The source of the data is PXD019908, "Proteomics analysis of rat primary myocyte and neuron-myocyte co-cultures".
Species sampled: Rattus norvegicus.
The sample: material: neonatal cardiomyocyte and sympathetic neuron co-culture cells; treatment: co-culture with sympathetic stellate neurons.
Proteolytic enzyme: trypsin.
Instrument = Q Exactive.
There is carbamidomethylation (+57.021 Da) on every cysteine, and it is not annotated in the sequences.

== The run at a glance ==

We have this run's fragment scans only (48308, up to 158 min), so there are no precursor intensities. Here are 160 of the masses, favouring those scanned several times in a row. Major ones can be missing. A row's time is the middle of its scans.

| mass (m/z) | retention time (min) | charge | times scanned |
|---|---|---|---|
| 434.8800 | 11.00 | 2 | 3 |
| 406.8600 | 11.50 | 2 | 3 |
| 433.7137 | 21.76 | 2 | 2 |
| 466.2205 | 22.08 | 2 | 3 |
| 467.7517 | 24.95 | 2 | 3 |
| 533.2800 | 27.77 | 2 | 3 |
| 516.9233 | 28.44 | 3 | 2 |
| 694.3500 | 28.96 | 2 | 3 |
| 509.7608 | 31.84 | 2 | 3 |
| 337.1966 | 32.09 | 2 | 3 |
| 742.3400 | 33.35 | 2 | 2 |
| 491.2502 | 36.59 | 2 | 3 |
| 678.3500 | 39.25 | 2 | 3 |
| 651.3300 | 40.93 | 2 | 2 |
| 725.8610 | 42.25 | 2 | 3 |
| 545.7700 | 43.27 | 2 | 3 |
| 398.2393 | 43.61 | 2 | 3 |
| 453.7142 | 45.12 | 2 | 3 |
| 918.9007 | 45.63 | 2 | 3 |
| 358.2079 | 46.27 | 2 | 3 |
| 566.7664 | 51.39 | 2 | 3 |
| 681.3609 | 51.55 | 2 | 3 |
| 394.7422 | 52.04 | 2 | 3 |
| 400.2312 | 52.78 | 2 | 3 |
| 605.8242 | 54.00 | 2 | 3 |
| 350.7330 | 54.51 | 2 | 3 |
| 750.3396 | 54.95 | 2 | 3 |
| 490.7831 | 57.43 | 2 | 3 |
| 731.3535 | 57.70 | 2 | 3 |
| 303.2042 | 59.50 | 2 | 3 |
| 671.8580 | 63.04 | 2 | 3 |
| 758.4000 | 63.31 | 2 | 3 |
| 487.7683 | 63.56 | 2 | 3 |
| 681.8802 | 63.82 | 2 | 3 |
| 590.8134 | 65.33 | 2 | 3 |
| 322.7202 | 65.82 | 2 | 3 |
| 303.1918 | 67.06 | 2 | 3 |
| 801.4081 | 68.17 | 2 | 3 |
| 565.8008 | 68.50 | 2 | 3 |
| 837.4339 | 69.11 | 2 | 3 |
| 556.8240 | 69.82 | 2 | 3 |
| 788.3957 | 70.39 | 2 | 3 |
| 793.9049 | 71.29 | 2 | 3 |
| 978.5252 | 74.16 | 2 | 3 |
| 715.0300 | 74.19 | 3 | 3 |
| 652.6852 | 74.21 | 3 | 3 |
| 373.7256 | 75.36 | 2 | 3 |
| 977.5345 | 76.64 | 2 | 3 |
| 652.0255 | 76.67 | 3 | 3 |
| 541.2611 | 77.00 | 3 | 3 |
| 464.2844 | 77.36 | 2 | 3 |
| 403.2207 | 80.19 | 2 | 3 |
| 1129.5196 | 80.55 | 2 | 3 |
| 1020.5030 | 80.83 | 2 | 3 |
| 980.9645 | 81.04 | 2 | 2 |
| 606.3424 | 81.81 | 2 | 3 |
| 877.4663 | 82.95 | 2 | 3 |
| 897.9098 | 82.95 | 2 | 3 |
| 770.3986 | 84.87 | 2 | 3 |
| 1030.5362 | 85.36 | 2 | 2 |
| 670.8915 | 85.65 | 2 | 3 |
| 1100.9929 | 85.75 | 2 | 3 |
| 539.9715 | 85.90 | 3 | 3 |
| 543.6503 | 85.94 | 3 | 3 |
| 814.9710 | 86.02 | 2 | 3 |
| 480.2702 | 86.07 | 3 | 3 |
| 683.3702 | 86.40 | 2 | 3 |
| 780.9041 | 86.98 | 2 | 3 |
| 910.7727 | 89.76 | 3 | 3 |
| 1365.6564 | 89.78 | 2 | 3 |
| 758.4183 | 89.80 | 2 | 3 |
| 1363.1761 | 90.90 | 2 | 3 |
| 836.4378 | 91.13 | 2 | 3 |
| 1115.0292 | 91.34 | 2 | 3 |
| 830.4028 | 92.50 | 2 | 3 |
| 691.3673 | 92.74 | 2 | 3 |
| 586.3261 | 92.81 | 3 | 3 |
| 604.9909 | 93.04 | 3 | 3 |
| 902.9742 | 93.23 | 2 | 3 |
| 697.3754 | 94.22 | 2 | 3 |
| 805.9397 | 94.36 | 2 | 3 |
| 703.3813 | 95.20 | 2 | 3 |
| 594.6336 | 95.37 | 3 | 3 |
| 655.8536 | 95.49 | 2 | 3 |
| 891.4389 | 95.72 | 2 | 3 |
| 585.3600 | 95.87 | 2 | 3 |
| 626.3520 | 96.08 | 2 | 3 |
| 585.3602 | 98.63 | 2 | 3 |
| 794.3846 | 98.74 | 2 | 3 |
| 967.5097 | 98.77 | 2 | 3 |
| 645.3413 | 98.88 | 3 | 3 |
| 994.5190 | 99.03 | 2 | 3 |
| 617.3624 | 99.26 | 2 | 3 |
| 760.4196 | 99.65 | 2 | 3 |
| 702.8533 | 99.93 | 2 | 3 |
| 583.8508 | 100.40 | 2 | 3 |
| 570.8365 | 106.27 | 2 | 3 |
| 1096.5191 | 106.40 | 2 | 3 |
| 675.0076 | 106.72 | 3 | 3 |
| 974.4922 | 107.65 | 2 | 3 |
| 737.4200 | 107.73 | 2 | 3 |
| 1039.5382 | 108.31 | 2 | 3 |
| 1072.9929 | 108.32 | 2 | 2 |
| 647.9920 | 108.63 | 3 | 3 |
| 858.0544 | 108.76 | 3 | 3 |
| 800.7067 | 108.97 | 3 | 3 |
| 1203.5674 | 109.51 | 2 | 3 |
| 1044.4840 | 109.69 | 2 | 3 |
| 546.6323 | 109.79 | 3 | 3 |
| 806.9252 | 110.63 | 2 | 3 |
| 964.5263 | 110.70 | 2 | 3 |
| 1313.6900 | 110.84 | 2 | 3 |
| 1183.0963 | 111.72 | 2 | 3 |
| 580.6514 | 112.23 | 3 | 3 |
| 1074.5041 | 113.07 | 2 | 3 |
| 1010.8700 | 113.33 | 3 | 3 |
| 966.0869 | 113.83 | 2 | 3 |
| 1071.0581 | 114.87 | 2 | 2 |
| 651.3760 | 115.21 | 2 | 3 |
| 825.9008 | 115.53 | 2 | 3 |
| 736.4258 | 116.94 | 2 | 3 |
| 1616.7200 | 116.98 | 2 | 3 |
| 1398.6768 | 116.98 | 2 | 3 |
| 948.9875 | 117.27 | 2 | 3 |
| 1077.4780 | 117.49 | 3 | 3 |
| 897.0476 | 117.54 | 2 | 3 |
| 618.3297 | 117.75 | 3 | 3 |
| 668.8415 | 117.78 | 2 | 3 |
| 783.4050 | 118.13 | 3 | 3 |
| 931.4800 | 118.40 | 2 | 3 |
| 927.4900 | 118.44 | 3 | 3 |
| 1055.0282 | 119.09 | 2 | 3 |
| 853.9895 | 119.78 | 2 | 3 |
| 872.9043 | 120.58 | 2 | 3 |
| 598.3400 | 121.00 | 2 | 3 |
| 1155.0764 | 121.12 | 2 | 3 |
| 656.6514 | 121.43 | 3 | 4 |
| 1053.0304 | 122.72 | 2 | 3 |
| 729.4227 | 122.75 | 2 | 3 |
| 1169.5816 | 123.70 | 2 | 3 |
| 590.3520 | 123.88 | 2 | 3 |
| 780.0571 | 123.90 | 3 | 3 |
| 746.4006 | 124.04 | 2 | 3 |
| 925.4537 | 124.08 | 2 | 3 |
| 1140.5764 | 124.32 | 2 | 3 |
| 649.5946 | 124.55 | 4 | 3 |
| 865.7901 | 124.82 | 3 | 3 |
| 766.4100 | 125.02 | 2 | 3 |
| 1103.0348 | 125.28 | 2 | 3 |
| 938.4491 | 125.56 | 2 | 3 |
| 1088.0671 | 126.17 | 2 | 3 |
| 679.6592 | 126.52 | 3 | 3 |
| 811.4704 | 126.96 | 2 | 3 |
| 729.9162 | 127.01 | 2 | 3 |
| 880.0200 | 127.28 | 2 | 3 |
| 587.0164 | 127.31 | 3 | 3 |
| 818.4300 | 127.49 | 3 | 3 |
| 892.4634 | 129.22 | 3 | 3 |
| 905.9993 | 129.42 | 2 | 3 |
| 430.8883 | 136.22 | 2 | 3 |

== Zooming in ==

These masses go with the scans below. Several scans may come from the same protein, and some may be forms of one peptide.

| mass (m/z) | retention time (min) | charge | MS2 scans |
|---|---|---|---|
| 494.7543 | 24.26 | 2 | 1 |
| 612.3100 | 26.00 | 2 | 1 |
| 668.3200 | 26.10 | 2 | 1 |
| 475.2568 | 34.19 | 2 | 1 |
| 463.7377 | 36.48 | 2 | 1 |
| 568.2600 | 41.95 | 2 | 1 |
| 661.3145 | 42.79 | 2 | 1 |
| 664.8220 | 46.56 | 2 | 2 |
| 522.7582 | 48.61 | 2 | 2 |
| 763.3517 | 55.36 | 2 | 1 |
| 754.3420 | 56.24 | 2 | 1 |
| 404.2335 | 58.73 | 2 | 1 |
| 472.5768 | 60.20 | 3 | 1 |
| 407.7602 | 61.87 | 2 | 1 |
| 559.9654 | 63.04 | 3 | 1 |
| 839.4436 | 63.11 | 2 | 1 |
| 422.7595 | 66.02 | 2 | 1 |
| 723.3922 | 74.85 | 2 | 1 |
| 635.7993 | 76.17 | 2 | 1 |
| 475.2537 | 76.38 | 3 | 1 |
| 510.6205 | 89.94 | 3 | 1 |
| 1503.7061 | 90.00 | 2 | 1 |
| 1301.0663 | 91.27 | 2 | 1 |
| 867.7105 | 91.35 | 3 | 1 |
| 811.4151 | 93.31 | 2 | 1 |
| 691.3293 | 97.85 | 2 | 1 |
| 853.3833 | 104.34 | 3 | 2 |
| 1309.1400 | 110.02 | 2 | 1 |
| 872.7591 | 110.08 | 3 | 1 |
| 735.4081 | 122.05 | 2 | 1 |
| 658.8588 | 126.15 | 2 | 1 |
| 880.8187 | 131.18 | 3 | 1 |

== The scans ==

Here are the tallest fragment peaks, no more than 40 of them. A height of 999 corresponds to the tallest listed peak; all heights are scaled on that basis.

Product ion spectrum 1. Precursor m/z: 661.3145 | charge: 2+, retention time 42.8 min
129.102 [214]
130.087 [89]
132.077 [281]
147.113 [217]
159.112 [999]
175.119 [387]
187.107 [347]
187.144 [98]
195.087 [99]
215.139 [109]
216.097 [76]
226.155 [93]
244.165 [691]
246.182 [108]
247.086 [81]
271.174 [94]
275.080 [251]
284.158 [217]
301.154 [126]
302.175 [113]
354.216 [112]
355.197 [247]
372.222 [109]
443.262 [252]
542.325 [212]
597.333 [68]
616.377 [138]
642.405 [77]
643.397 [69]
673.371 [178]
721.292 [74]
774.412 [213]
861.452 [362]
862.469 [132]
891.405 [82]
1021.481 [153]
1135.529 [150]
Top hit: SVNCSTMVAQPK (almost certain)
Fragment annotation:
y1-H2O: 129.102
y1-NH3: 130.087
y1: 147.113
a2: 159.112
b2: 187.107
y2-H2O: 226.155
y2: 244.165
int NC-CO: 247.086
int NC: 275.080
b3: 301.154
y3-H2O: 354.216
y3-NH3: 355.197
y3: 372.222
y4: 443.262
y5: 542.325
y6: 673.371
y7: 774.412
y8: 861.452
y9: 1021.481
y10: 1135.529

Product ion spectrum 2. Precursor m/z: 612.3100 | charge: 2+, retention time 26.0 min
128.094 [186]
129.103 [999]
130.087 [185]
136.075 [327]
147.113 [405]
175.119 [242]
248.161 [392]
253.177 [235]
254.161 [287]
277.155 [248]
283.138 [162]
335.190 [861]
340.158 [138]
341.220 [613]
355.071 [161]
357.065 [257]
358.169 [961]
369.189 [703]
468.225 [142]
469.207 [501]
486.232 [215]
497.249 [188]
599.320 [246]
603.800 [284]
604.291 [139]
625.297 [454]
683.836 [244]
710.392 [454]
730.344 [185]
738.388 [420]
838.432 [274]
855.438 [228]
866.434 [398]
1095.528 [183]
Top hit: RPDQQLQGD(-18.01)GK (highly likely)
Fragment annotation:
y1-H2O: 129.103
y1-NH3: 130.087
y1: 147.113
b2: 254.161
y3-H2O: 283.138
y4-H2O: 340.158
y4: 358.169
b3: 369.189
y5-H2O: 468.225
y5-NH3: 469.207
y5: 486.232
b4: 497.249
y6: 599.320
precursor-NH3^2: 603.800
b5: 625.297
a6: 710.392
b6: 738.388
y8: 855.438
b7: 866.434

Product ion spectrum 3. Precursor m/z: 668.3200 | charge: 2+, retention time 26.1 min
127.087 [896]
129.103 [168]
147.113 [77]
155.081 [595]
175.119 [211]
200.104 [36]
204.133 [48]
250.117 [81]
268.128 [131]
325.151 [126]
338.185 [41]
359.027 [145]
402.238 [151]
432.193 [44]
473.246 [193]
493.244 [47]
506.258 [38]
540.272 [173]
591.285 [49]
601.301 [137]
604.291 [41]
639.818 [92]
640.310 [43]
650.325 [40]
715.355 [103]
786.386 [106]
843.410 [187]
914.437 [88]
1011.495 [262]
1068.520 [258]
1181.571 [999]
Top hit: GPP(+15.99)GPAGANGAP(+15.99)GQR (more likely than not)
Fragment annotation:
a2: 127.087
b2: 155.081
y1: 175.119
int AGA: 200.104
b3-H2O: 250.117
b3: 268.128
b4: 325.151
y4: 473.246
b6: 493.244
y11^2: 506.258
y13^2: 591.285
y6: 601.301
y14^2: 639.818
y7: 715.355
y8: 786.386
y9: 843.410
y10: 914.437
y11: 1011.495
y12: 1068.520
y13: 1181.571

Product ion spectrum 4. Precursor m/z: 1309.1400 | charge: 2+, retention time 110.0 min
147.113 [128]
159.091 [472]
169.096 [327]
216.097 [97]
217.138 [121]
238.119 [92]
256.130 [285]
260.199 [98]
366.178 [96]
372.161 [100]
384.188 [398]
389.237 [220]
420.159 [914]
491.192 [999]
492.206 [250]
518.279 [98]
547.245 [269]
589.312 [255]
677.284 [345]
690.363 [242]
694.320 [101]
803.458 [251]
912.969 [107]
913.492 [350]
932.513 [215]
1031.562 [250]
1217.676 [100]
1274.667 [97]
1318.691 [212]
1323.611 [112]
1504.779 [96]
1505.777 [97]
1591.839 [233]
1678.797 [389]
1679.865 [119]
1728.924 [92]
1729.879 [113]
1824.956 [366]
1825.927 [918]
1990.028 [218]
Top hit: MIPASQYFSSGETSVVELTAEELK at M+1 (almost certain)
Fragment annotation:
y1: 147.113
a2: 217.138
int PAS-H2O: 238.119
int PAS: 256.130
y2: 260.199
int PASQ: 384.188
y3: 389.237
y4: 518.279
y5: 589.312
y6: 690.363
int PASQYF: 694.320
y7: 803.458
y9: 1031.562
y11: 1217.676
y12: 1318.691
y14: 1504.779
y14 13C: 1505.777
y17: 1825.927

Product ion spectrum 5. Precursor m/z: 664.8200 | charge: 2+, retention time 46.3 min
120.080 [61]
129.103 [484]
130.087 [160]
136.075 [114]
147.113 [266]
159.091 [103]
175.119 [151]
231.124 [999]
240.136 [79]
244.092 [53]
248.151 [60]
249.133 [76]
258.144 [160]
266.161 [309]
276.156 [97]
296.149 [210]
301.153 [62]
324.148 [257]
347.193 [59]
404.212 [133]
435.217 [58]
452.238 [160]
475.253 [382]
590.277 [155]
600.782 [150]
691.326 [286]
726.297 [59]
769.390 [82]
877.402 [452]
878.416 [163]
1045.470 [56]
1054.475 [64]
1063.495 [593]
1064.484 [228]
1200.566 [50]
Top hit: KHWWTDAGAEK (almost certain)
Fragment annotation:
y1-H2O: 129.103
y1-NH3: 130.087
y1: 147.113
immonium W: 159.091
int DAG: 244.092
b2-H2O: 248.151
b2-NH3: 249.133
y2-H2O: 258.144
b2: 266.161
y2: 276.156
int HW-CO: 296.149
int HW: 324.148
y3: 347.193
y4: 404.212
b3-NH3: 435.217
b3: 452.238
y5: 475.253
y6: 590.277
y10^2: 600.782
y7: 691.326
y8: 877.402
y9-H2O: 1045.470
y9: 1063.495
y10: 1200.566

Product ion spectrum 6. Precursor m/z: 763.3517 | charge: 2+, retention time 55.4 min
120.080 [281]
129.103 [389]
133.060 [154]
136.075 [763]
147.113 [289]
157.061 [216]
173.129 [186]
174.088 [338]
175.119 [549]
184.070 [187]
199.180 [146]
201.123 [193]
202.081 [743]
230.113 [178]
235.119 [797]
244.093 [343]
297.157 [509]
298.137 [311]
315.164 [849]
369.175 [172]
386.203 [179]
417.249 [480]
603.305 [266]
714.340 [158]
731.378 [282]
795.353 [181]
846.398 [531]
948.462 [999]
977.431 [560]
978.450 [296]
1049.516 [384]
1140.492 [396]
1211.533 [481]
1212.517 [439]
Top hit: NSIAYMDQAN(+0.98)GNVK (almost certain)
Fragment annotation:
y1-H2O: 129.103
immonium Y: 136.075
y1: 147.113
int SI-CO: 173.129
a2: 174.088
b2-H2O: 184.070
int SI: 201.123
b2: 202.081
int DQ: 244.093
b3-H2O: 297.157
b3-NH3: 298.137
b3: 315.164
b4-NH3: 369.175
b4: 386.203
y4: 417.249
y6: 603.305
y7-NH3: 714.340
y7: 731.378
y8: 846.398
y9: 977.431
y10: 1140.492
y11: 1211.533

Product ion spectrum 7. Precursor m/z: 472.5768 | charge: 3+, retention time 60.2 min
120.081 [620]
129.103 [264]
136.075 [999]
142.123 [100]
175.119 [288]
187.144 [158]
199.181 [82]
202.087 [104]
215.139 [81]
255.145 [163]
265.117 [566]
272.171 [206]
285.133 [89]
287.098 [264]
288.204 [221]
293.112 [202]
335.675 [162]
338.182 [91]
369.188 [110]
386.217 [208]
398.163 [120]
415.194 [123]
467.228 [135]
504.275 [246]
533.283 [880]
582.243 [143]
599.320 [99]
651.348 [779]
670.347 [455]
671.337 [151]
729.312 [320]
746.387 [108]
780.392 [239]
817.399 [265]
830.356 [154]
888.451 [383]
Top hit: KGNDIAFHFNPR (almost certain)
Fragment annotation:
immonium F: 120.081
y1: 175.119
y2-NH3: 255.145
y2: 272.171
int FH: 285.133
int GND: 287.098
y5^2: 335.675
y3-NH3: 369.188
y3: 386.217
b4-NH3: 398.163
b4: 415.194
y4: 533.283
b6: 599.320
y5: 670.347
b7: 746.387
y6: 817.399
y7: 888.451

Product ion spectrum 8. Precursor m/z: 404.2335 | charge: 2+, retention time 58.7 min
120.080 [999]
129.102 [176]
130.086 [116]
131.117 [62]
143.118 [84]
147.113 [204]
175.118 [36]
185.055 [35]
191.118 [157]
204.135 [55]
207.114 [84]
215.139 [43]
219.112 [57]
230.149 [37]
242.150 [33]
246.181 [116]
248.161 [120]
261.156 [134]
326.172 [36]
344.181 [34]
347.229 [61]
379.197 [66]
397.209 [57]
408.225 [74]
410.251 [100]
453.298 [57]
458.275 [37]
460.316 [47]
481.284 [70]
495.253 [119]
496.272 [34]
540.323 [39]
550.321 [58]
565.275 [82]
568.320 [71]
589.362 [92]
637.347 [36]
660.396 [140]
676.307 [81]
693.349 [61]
Top hit: FAELTVK (almost certain)
Fragment annotation:
immonium F: 120.080
y1-H2O: 129.102
y1-NH3: 130.086
y1: 147.113
a2: 191.118
int LT: 215.139
b2: 219.112
y2: 246.181
int ELT-H2O: 326.172
int ELT: 344.181
y3: 347.229
y4: 460.316
y5: 589.362
y6: 660.396
Probable second peptide in the scan: RPVGASFSFGGK [z=3] - y2 204.135, y3 261.156, y4 408.225, b4 410.251, y5 495.253, b6 568.320

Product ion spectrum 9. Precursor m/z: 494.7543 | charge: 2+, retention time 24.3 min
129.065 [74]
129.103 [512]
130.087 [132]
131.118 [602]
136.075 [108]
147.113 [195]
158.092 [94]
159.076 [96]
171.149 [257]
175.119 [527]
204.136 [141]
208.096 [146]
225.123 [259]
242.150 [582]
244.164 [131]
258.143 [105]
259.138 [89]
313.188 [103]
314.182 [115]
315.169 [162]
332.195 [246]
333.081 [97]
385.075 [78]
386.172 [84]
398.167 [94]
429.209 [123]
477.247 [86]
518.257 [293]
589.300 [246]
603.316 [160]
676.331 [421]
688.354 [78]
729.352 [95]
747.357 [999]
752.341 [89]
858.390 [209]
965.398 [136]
Top hit: LQASAGEQGK (almost certain)
Fragment annotation:
int AG: 129.065
y1-H2O: 129.103
y1-NH3: 130.087
y1: 147.113
int AS: 159.076
y2: 204.136
b2-NH3: 225.123
b2: 242.150
b3: 313.188
y3-H2O: 314.182
y3-NH3: 315.169
y3: 332.195
y9-H2O^2: 429.209
y5: 518.257
y6: 589.300
y7: 676.331
y8-H2O: 729.352
y8: 747.357
y9-NH3: 858.390

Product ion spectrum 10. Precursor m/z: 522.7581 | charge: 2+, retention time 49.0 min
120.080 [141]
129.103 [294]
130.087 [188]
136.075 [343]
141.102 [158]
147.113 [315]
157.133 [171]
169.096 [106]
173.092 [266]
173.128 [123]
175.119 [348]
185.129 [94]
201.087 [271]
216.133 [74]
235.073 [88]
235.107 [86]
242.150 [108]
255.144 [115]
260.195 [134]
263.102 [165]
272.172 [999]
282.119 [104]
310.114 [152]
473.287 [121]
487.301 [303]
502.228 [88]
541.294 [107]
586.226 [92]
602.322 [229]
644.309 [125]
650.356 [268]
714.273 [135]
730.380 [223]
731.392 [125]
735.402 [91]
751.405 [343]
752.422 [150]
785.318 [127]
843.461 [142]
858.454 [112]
Top hit: (+27.99)-SGHFEQAIK (highly likely)
Fragment annotation:
immonium F: 120.080
y1-H2O: 129.103
y1-NH3: 130.087
y1: 147.113
y2: 260.195
a3: 282.119
b3: 310.114
b5: 586.226
b6: 714.273
y6: 735.402
b7: 785.318

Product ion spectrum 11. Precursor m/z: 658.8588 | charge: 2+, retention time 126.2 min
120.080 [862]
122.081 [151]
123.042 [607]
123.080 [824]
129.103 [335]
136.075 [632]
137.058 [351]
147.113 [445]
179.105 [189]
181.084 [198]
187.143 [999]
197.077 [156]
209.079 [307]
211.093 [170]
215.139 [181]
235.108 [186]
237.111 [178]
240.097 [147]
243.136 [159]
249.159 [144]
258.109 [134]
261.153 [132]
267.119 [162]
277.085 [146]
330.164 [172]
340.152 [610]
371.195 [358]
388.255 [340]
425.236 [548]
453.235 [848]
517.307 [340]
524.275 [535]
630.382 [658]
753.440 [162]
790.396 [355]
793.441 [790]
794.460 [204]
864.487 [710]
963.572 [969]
Top hit: (-17.03)-QDLLAYLEQIK (almost certain)
Fragment annotation:
y1-H2O: 129.103
immonium Y: 136.075
y1: 147.113
b3: 340.152
int LEQ: 371.195
y3: 388.255
b4: 453.235
y4: 517.307
b5: 524.275
y5: 630.382
y6: 793.441
y7: 864.487

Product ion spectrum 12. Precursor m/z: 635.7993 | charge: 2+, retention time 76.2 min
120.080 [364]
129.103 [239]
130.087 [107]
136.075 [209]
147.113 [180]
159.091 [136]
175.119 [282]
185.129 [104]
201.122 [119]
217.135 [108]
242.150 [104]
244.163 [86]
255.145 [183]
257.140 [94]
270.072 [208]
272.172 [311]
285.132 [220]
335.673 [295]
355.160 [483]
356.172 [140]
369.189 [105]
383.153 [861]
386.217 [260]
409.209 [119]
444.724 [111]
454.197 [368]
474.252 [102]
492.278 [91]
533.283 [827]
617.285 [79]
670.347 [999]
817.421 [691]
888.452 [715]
Compared with scan 7, the neutral mass is about 145.12 Da lighter. Shared peaks include that scan's y1, y2, y3, y4, y5, y5^2 and y7. Shifted by that mass: that scan's b4 to 270.072 (b3 here), b6 to 454.197 (b5 here).
Top hit: GN(-17.03)DIAFHFNPR (more likely than not)
Fragment annotation:
immonium F: 120.080
y1: 175.119
int IA: 185.129
y2-NH3: 255.145
int FH-CO: 257.140
b3: 270.072
y2: 272.172
int FH: 285.132
y5^2: 335.673
a4: 355.160
int AFH: 356.172
y3-NH3: 369.189
b4: 383.153
y3: 386.217
y6^2: 409.209
y7^2: 444.724
b5: 454.197
y4: 533.283
y5: 670.347
y6: 817.421
y7: 888.452

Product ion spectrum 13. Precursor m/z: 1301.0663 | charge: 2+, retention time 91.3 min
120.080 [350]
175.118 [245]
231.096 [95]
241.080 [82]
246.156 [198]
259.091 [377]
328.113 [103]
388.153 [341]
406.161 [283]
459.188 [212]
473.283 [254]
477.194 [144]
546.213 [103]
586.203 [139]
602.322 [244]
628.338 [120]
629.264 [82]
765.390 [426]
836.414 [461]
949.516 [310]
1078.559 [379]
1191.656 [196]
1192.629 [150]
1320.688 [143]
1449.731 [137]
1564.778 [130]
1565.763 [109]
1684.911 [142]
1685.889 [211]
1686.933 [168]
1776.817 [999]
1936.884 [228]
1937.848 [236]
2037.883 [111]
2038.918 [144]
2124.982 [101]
Top hit: EEFASTCPDDEEIELAYEQVAR (almost certain)
Fragment annotation:
immonium F: 120.080
y1: 175.118
a2: 231.096
b2-H2O: 241.080
y2: 246.156
b2: 259.091
int PDD: 328.113
b3-H2O: 388.153
b3: 406.161
b4-H2O: 459.188
y4: 473.283
b4: 477.194
b5-H2O: 546.213
int PDDEE: 586.203
y5: 602.322
y6: 765.390
y7: 836.414
y8: 949.516
y9: 1078.559
y10: 1191.656
y11: 1320.688
y12: 1449.731
y13: 1564.778
y15: 1776.817
y16: 1936.884
y17: 2037.883

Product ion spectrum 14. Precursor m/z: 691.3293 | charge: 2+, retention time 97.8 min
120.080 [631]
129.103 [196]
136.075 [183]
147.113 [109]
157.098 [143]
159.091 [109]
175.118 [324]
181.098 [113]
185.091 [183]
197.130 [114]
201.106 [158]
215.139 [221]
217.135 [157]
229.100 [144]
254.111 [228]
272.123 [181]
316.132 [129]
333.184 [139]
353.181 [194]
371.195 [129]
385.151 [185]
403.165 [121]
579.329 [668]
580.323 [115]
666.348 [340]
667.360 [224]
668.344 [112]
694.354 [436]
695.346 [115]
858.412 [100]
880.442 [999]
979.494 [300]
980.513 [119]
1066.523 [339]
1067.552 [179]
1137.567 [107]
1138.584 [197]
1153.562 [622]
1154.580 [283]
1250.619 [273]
Top hit: MPSSVWDFVASR (almost certain)
Fragment annotation:
immonium F: 120.080
int PS-CO: 157.098
immonium W: 159.091
y1: 175.118
int PS: 185.091
a2: 201.106
b2: 229.100
int PSS-H2O: 254.111
int PSS: 272.123
b3: 316.132
y3: 333.184
b4-H2O: 385.151
b4: 403.165
y5: 579.329
y6: 694.354
y7: 880.442
y8: 979.494
y9: 1066.523
y10: 1153.562
y11: 1250.619

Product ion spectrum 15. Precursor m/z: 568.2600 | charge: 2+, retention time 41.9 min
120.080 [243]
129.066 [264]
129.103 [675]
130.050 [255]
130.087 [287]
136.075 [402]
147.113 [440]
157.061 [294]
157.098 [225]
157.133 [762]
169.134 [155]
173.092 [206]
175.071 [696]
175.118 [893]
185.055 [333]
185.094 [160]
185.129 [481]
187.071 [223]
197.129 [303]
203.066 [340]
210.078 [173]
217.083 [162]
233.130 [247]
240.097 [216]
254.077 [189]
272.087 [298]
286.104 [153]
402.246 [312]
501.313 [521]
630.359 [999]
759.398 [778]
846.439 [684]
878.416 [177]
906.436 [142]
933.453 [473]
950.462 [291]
Top hit: DSSSEEVNLR (highly likely)
Fragment annotation:
a2: 175.071
y1: 175.118
b2-H2O: 185.055
b2: 203.066
int SE: 217.083
b3-H2O: 272.087
y3: 402.246
y4: 501.313
y5: 630.359
y6: 759.398
y7: 846.439
y8: 933.453

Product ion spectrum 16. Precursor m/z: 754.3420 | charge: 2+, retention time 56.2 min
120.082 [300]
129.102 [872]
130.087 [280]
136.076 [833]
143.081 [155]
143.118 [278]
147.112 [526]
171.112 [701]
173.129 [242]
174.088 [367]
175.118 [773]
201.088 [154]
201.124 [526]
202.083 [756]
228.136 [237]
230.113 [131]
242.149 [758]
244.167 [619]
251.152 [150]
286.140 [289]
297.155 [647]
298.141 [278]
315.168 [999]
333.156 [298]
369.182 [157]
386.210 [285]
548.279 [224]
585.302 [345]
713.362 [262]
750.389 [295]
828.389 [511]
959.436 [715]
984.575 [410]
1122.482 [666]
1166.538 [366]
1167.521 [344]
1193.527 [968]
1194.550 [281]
Top hit: NSIAYMDQAN(-17.03)GNVK (less likely); or NSIAYMDQANGN(-17.03)VK (less likely)
These differ only in where the modification sits.
Fragment annotation (best match):
y1-H2O: 129.102
y1-NH3: 130.087
immonium Y: 136.076
y1: 147.112
int SI-CO: 173.129
a2: 174.088
int SI: 201.124
b2: 202.083
b3-H2O: 297.155
b3-NH3: 298.141
b3: 315.168
b4-NH3: 369.182
b4: 386.210
y6: 585.302
y7: 713.362
y8: 828.389
y9: 959.436
y10: 1122.482
y11: 1193.527

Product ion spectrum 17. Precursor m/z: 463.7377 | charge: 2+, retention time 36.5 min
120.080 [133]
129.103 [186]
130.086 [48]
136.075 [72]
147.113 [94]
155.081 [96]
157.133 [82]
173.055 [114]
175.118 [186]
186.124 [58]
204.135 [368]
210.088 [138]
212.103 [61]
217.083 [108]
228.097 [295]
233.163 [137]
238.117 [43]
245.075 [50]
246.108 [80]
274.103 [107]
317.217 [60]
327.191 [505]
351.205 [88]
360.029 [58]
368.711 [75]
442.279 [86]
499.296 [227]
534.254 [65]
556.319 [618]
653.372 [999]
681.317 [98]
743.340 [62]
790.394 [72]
Top hit: DGTPGGPGIR (almost certain)
Fragment annotation:
int PG: 155.081
b2: 173.055
y1: 175.118
int PGG: 212.103
a3: 246.108
b3: 274.103
y7^2: 327.191
y8-H2O^2: 368.711
y4: 442.279
y5: 499.296
y6: 556.319
y7: 653.372

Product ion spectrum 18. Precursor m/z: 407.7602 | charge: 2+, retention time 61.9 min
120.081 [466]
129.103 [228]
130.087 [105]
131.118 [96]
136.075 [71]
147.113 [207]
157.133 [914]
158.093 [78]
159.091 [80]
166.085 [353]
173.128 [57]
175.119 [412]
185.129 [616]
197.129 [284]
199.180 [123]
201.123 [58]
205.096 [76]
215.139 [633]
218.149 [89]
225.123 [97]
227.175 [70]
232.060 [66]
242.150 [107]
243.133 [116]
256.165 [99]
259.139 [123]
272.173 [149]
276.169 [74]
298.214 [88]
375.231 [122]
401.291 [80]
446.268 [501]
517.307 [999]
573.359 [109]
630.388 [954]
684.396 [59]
Top hit: ALLAAVTR (almost certain)
Fragment annotation:
a2: 157.133
y1-NH3: 158.093
int VT-CO: 173.128
y1: 175.119
b2: 185.129
int LL-CO: 199.180
int VT: 201.123
int LL: 227.175
int AAV: 242.150
int LAA: 256.165
y2-NH3: 259.139
y2: 276.169
b3: 298.214
y3: 375.231
y4: 446.268
y5: 517.307
y6: 630.388

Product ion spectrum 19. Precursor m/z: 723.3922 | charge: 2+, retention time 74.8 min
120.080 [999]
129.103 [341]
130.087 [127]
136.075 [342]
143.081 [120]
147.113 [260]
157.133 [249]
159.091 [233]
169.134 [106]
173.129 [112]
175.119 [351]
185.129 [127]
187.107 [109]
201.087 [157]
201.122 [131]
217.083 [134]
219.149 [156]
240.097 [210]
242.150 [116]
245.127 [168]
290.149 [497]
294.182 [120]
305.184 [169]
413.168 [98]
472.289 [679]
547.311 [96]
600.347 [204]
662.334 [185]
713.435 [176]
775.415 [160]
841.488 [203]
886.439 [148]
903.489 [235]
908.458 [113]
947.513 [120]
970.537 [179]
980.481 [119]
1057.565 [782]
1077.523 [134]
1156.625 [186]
Top hit: AAFVSEQLQPLSR (almost certain)
Fragment annotation:
immonium F: 120.080
b2: 143.081
int LS-CO: 173.129
y1: 175.119
int VS: 187.107
int LS: 201.122
int SE: 217.083
int QL: 242.150
y2-NH3: 245.127
b3: 290.149
y4: 472.289
y5: 600.347
y6: 713.435
y7: 841.488
y8: 970.537
y9: 1057.565
y10: 1156.625

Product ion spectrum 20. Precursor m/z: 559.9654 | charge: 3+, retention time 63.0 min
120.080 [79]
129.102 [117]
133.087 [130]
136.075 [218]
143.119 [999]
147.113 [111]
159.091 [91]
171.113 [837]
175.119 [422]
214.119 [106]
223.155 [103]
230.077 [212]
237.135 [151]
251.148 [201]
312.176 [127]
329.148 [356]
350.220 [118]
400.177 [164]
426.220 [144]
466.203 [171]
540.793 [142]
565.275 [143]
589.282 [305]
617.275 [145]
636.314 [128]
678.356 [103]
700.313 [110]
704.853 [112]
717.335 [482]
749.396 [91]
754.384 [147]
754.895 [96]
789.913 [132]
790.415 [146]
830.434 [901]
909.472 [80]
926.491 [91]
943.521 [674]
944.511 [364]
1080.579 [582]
Top hit: VAVNDVHLLQYNHR (almost certain)
Fragment annotation:
immonium Y: 136.075
a2: 143.119
b2: 171.113
y1: 175.119
int VN: 214.119
int HL-CO: 223.155
int ND: 230.077
int VH: 237.135
int HL: 251.148
y2: 312.176
int VHL: 350.220
y3: 426.220
int NDVH: 466.203
y8^2: 540.793
y4: 589.282
y5-NH3: 700.313
y11^2: 704.853
y5: 717.335
y12^2: 754.384
y13^2: 789.913
y13^2 13C: 790.415
y6: 830.434
y7-NH3: 926.491
y7: 943.521
b9-NH3: 944.511
y8: 1080.579

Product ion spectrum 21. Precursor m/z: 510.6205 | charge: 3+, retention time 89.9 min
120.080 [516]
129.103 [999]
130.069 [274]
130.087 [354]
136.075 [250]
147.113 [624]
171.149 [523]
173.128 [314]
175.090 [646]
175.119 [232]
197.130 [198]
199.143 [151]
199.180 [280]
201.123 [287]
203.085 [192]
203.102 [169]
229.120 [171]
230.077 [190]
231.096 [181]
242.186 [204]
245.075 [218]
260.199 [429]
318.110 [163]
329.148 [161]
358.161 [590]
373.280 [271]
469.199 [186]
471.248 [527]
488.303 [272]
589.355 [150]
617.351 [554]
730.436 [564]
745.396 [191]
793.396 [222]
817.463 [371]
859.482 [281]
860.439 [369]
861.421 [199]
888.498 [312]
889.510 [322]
Top hit: IKNDVTELEDLIK (almost certain)
Fragment annotation:
y1-H2O: 129.103
y1-NH3: 130.087
y1: 147.113
b2: 242.186
y2: 260.199
int NDV: 329.148
int LED: 358.161
y3: 373.280
b4: 471.248
y4: 488.303
y5: 617.351
y6: 730.436
y7: 859.482

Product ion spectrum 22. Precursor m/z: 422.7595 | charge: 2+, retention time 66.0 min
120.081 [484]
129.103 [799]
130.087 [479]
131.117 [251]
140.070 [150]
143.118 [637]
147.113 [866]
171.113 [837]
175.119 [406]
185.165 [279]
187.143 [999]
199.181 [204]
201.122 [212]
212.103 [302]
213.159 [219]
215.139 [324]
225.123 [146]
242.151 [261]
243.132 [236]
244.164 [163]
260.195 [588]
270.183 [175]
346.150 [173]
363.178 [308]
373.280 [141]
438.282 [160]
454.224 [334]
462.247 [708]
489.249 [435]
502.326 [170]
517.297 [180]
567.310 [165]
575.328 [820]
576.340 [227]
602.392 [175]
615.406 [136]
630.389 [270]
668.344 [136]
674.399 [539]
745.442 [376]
Top hit: VAVLVMGR (highly likely)
Fragment annotation:
a2: 143.118
b2: 171.113
y1: 175.119
b3: 270.183
y3-NH3: 346.150
y3: 363.178
y4: 462.247
y5: 575.328
y6: 674.399
y7: 745.442

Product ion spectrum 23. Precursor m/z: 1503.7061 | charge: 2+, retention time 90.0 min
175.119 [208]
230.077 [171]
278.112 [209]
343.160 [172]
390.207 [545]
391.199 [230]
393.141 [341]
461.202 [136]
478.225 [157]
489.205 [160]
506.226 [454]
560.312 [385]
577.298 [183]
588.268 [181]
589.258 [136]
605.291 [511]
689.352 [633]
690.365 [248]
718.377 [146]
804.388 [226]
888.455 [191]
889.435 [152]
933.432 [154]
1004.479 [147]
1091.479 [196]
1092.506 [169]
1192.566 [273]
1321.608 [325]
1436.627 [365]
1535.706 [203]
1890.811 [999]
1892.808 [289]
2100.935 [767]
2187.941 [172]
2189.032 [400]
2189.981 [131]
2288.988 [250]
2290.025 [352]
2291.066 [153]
Top hit: VLDNYLTSPLPEEVDETSAEDEGISQR (almost certain)
Fragment annotation:
y1: 175.119
int DN: 230.077
int NY: 278.112
int LDN: 343.160
y3: 390.207
int NYL: 391.199
int DNY: 393.141
int LDNY: 506.226
y5: 560.312
a5: 577.298
b5-NH3: 588.268
b5: 605.291
y6: 689.352
b6: 718.377
y7: 804.388
b8-H2O: 888.455
b8-NH3: 889.435
y8: 933.432
y9: 1004.479
y10: 1091.479
y11: 1192.566
y12: 1321.608
y13: 1436.627
y14: 1535.706
y17: 1890.811
y19: 2100.935

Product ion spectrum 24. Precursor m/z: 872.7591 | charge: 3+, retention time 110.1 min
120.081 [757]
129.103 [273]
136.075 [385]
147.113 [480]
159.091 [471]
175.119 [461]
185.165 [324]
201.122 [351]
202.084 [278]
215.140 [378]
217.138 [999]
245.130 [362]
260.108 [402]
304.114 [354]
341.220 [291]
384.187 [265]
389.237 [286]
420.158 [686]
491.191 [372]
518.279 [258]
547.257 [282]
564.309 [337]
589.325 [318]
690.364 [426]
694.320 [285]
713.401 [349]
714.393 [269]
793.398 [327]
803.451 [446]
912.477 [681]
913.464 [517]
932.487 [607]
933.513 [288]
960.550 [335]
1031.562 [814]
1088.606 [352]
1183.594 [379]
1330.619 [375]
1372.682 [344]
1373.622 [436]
Top hit: MIPASQYFSSGETSVVELTAEELK (highly likely)
Fragment annotation:
immonium F: 120.081
y1-H2O: 129.103
immonium Y: 136.075
y1: 147.113
int LT: 215.140
a2: 217.138
b2: 245.130
int PASQ: 384.187
y3: 389.237
y4: 518.279
y5: 589.325
y6: 690.364
int PASQYF: 694.320
y7: 803.451
y17^2: 913.464
y8: 932.487
y9: 1031.562

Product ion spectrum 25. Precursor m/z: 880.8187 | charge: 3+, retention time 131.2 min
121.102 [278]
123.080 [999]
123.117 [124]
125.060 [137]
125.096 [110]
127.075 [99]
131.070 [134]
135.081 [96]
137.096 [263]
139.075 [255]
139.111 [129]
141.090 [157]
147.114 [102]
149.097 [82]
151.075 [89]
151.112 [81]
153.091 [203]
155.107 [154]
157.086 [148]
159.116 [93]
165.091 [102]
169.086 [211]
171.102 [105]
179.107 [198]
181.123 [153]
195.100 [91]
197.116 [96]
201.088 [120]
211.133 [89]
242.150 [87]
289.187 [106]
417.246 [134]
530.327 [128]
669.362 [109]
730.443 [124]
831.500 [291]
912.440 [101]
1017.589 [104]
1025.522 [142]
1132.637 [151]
Top hit: AEIQNLGGELIVSALDSVTSLIQAAK (highly likely)
Fragment annotation:
y1: 147.114
b2: 201.088
y3: 289.187
y4: 417.246
y5: 530.327
b6: 669.362
y7: 730.443
y8: 831.500
b9: 912.440
y10: 1017.589
b10: 1025.522
y11: 1132.637

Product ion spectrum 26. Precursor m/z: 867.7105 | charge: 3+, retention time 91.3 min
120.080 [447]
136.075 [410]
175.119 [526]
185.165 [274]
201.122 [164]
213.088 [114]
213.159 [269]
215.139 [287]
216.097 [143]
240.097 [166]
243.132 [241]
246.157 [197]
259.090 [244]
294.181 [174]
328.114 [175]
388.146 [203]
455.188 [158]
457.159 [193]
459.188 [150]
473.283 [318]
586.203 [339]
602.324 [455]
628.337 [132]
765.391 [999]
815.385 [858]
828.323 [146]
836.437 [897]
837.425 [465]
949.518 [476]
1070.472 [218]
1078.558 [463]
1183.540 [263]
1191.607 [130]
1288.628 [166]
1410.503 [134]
Same neutral mass as scan 13, in a different charge state and at about the same time. Recurring here: scan 13's b2, y1, y2, y4, y5, y6, y8 and y9.
Top hit: EEFASTCPDDEEIELAYEQVAR (highly likely)
Fragment annotation:
immonium F: 120.080
immonium Y: 136.075
y1: 175.119
int PD: 213.088
int EI-CO: 215.139
int EI: 243.132
y2: 246.157
b2: 259.090
int PDD: 328.114
b3-H2O: 388.146
int PDDE: 457.159
b4-H2O: 459.188
y4: 473.283
int PDDEE: 586.203
y5: 602.324
y6: 765.391
y7: 836.437
y8: 949.518
y9: 1078.558
b12: 1410.503

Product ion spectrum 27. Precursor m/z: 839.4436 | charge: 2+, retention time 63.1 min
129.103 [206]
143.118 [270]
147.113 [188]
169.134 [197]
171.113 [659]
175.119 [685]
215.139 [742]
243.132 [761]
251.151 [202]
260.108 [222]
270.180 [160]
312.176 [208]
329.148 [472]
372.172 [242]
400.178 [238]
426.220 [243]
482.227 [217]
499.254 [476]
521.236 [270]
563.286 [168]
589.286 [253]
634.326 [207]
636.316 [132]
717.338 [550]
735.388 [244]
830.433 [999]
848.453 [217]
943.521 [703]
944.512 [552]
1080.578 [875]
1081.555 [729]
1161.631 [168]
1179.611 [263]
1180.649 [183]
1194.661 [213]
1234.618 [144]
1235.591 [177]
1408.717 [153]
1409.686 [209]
The same neutral mass as scan 20, at another charge and at about the same time. Recurring here: that scan's y1, y2, y3, y4, y5, y6, y7 and y8.
Top hit: VAVNDVHLLQYNHR (almost certain)
Fragment annotation:
a2: 143.118
b2: 171.113
y1: 175.119
int HL: 251.151
b3: 270.180
y2: 312.176
int VND: 329.148
y3: 426.220
b5-NH3: 482.227
b5: 499.254
y4: 589.286
y5: 717.338
b7: 735.388
y6: 830.433
b8: 848.453
y7: 943.521
b9-NH3: 944.512
y8: 1080.578
y11: 1408.717

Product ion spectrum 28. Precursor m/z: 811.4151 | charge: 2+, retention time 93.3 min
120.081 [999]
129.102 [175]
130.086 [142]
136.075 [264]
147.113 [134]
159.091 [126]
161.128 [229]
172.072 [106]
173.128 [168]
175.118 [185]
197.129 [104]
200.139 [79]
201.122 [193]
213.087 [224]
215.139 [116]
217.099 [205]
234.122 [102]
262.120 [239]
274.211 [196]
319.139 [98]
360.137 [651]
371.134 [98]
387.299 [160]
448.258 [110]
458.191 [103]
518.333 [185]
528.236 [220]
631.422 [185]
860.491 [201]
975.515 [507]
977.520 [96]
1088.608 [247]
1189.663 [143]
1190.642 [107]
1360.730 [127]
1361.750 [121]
Top hit: no reliable match

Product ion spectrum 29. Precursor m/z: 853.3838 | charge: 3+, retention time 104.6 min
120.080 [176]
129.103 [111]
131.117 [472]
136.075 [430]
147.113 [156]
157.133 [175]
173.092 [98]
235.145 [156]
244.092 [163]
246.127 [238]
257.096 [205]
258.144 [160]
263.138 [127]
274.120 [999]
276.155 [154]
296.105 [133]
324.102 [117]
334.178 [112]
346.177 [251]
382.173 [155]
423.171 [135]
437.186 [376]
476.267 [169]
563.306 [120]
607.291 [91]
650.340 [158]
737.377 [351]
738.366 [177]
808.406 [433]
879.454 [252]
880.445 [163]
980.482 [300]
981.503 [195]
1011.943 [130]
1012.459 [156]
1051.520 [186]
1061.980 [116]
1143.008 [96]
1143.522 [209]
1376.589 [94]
Top hit: no peptide assigned

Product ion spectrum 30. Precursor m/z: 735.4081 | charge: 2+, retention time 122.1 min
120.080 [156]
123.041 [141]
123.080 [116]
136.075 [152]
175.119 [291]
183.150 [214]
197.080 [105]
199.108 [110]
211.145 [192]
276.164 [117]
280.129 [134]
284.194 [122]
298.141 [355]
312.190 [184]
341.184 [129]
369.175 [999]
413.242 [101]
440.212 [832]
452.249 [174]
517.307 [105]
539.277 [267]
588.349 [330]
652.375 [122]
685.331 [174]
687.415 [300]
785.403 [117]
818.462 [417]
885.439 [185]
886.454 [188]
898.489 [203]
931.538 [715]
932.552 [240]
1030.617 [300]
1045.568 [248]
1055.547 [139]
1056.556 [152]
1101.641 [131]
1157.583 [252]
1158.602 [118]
Top hit: (-17.03)-QSVAAVLMVAQLTR (almost certain)
Fragment annotation:
y1: 175.119
y2: 276.164
b3-H2O: 280.129
b3: 298.141
a4: 341.184
b4: 369.175
b5: 440.212
y4: 517.307
b6: 539.277
y5: 588.349
b7: 652.375
y6: 687.415
y7: 818.462
y8: 931.538
y9: 1030.617
y10: 1101.641

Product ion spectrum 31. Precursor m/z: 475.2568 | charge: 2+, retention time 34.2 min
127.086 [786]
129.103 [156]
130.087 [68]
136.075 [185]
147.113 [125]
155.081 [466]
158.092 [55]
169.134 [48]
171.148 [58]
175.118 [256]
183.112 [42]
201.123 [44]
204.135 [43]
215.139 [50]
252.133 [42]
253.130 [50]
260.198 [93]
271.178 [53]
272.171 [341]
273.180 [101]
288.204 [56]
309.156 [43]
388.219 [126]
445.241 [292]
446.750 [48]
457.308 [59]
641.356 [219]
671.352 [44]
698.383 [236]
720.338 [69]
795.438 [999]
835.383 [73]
Top hit: GPPGPVGPSGK (almost certain)
Fragment annotation:
a2: 127.086
y1-H2O: 129.103
y1-NH3: 130.087
y1: 147.113
b2: 155.081
y2: 204.135
b3: 252.133
b4: 309.156
y4: 388.219
y5: 445.241
y10^2: 446.750
y7: 641.356
y8: 698.383
y9: 795.438

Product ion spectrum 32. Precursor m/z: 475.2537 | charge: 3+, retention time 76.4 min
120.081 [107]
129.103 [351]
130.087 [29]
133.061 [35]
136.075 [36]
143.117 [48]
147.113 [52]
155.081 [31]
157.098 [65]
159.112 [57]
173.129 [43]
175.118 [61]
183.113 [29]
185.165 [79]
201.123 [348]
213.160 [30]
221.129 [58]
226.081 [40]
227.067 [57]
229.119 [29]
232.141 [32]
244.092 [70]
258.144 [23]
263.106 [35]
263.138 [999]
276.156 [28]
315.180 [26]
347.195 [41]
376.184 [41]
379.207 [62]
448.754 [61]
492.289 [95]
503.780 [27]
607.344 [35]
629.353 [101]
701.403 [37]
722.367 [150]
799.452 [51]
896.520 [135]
Top hit: GVQDQPGLHLFGR (almost certain)
Fragment annotation:
immonium F: 120.081
a2: 129.103
b2: 157.098
y1: 175.118
y2: 232.141
y5^2: 315.180
y3: 379.207
y8^2: 448.754
y4: 492.289
y5: 629.353
y7: 799.452
y8: 896.520

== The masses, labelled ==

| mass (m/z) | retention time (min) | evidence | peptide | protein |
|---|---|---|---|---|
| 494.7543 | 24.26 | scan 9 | LQASAGEQGK | Stat6 |
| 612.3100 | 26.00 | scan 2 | RPDQQLQGD(-18.01)GK | Serbp1 |
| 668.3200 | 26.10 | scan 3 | GPP(+15.99)GPAGANGAP(+15.99)GQR (uncertain) | Col3a1, if the peptide is right |
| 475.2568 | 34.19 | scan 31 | GPPGPVGPSGK | Col3a1 (or a close relative) |
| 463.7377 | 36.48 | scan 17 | DGTPGGPGIR | Col3a1 |
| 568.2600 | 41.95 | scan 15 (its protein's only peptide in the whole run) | DSSSEEVNLR | Spart (rests on one peptide) |
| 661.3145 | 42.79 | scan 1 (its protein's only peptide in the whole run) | SVNCSTMVAQPK | Septin7 (rests on one peptide) |
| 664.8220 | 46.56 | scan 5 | KHWWTDAGAEK | Col3a1 |
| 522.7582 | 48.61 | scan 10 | (+27.99)-SGHFEQAIK | Sptbn1 |
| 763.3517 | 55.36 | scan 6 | NSIAYMDQAN(+0.98)GNVK | Col3a1 |
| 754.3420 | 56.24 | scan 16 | NSIAYMDQAN(-17.03)GNVK (only a guess) | Col3a1, if the peptide is right |
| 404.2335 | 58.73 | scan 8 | FAELTVK | Aldh1l2 |
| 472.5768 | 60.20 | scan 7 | KGNDIAFHFNPR | Lgals3 |
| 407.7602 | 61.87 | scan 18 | ALLAAVTR | Ctnna3 |
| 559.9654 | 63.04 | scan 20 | VAVNDVHLLQYNHR | Lgals3 |
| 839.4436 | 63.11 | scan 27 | VAVNDVHLLQYNHR | Lgals3 |
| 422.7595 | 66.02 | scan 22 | VAVLVMGR | H6pd |
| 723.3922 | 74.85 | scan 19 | AAFVSEQLQPLSR | Itga3 |
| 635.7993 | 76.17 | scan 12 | GN(-17.03)DIAFHFNPR (uncertain) | Lgals3 (or a close relative), if the peptide is right |
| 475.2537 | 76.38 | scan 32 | GVQDQPGLHLFGR | H6pd |
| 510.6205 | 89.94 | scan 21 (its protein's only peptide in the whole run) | IKNDVTELEDLIK | Sfr1 (rests on one peptide) |
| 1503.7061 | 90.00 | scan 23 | VLDNYLTSPLPEEVDETSAEDEGISQR | Clic1 |
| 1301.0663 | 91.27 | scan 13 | EEFASTCPDDEEIELAYEQVAR | Clic1 |
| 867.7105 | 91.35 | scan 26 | EEFASTCPDDEEIELAYEQVAR | Clic1 |
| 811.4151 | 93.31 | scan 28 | unassigned | - |
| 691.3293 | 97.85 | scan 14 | MPSSVWDFVASR | Cad |
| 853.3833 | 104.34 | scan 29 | unassigned | - |
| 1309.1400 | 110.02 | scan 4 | MIPASQYFSSGETSVVELTAEELK at M+1 | Aldh1l2 |
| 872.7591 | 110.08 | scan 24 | MIPASQYFSSGETSVVELTAEELK | Aldh1l2 |
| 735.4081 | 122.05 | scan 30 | (-17.03)-QSVAAVLMVAQLTR | Cad |
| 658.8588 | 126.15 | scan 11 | (-17.03)-QDLLAYLEQIK | Ctnna3 |
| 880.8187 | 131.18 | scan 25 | AEIQNLGGELIVSALDSVTSLIQAAK | Ctnna3 |

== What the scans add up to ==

- Scans 4, 8 and 24: 2 peptides of 10-formyltetrahydrofolate dehydrogenase (Aldh1l2, A0A8I5ZRH3). These scans cover residues 320-343 and 630-636 of its 923 residues.
- Scans 5, 6, 17 and 31: 4 peptides of Collagen alpha-1(III) chain (Col3a1, P13941). These scans cover residues 526-535, 1049-1059, 1310-1320 and 1371-1384 of its 1463 residues. 1 of the peptides could also come from a close relative. Scans 3 and 16 may belong here too.
- Scans 7, 20 and 27: 2 peptides of Galectin-3 (Lgals3, P08699). These scans cover residues 163-174 and 223-236 of its 262 residues. Scan 12 may belong here too.
- Scans 11, 18 and 25: 3 peptides of Catenin alpha 3 (Ctnna3, A0A0G2JX81). These scans cover residues 146-153, 782-792 and 806-831 of its 914 residues.
- Scans 13, 23 and 26: 2 peptides of Chloride intracellular channel protein 1 (Clic1, Q6MG61). These scans cover residues 139-165 and 217-238 of its 241 residues.
- Scans 14 and 30: 2 peptides of Multifunctional protein CAD (Cad, A0A8I5ZMM2). These scans cover residues 1673-1686 and 2207-2218 of its 2321 residues.
- Scans 22 and 32: 2 peptides of GDH/6PGL endoplasmic bifunctional protein (H6pd, A6IUC4). These scans cover residues 435-447 and 748-755 of its 797 residues.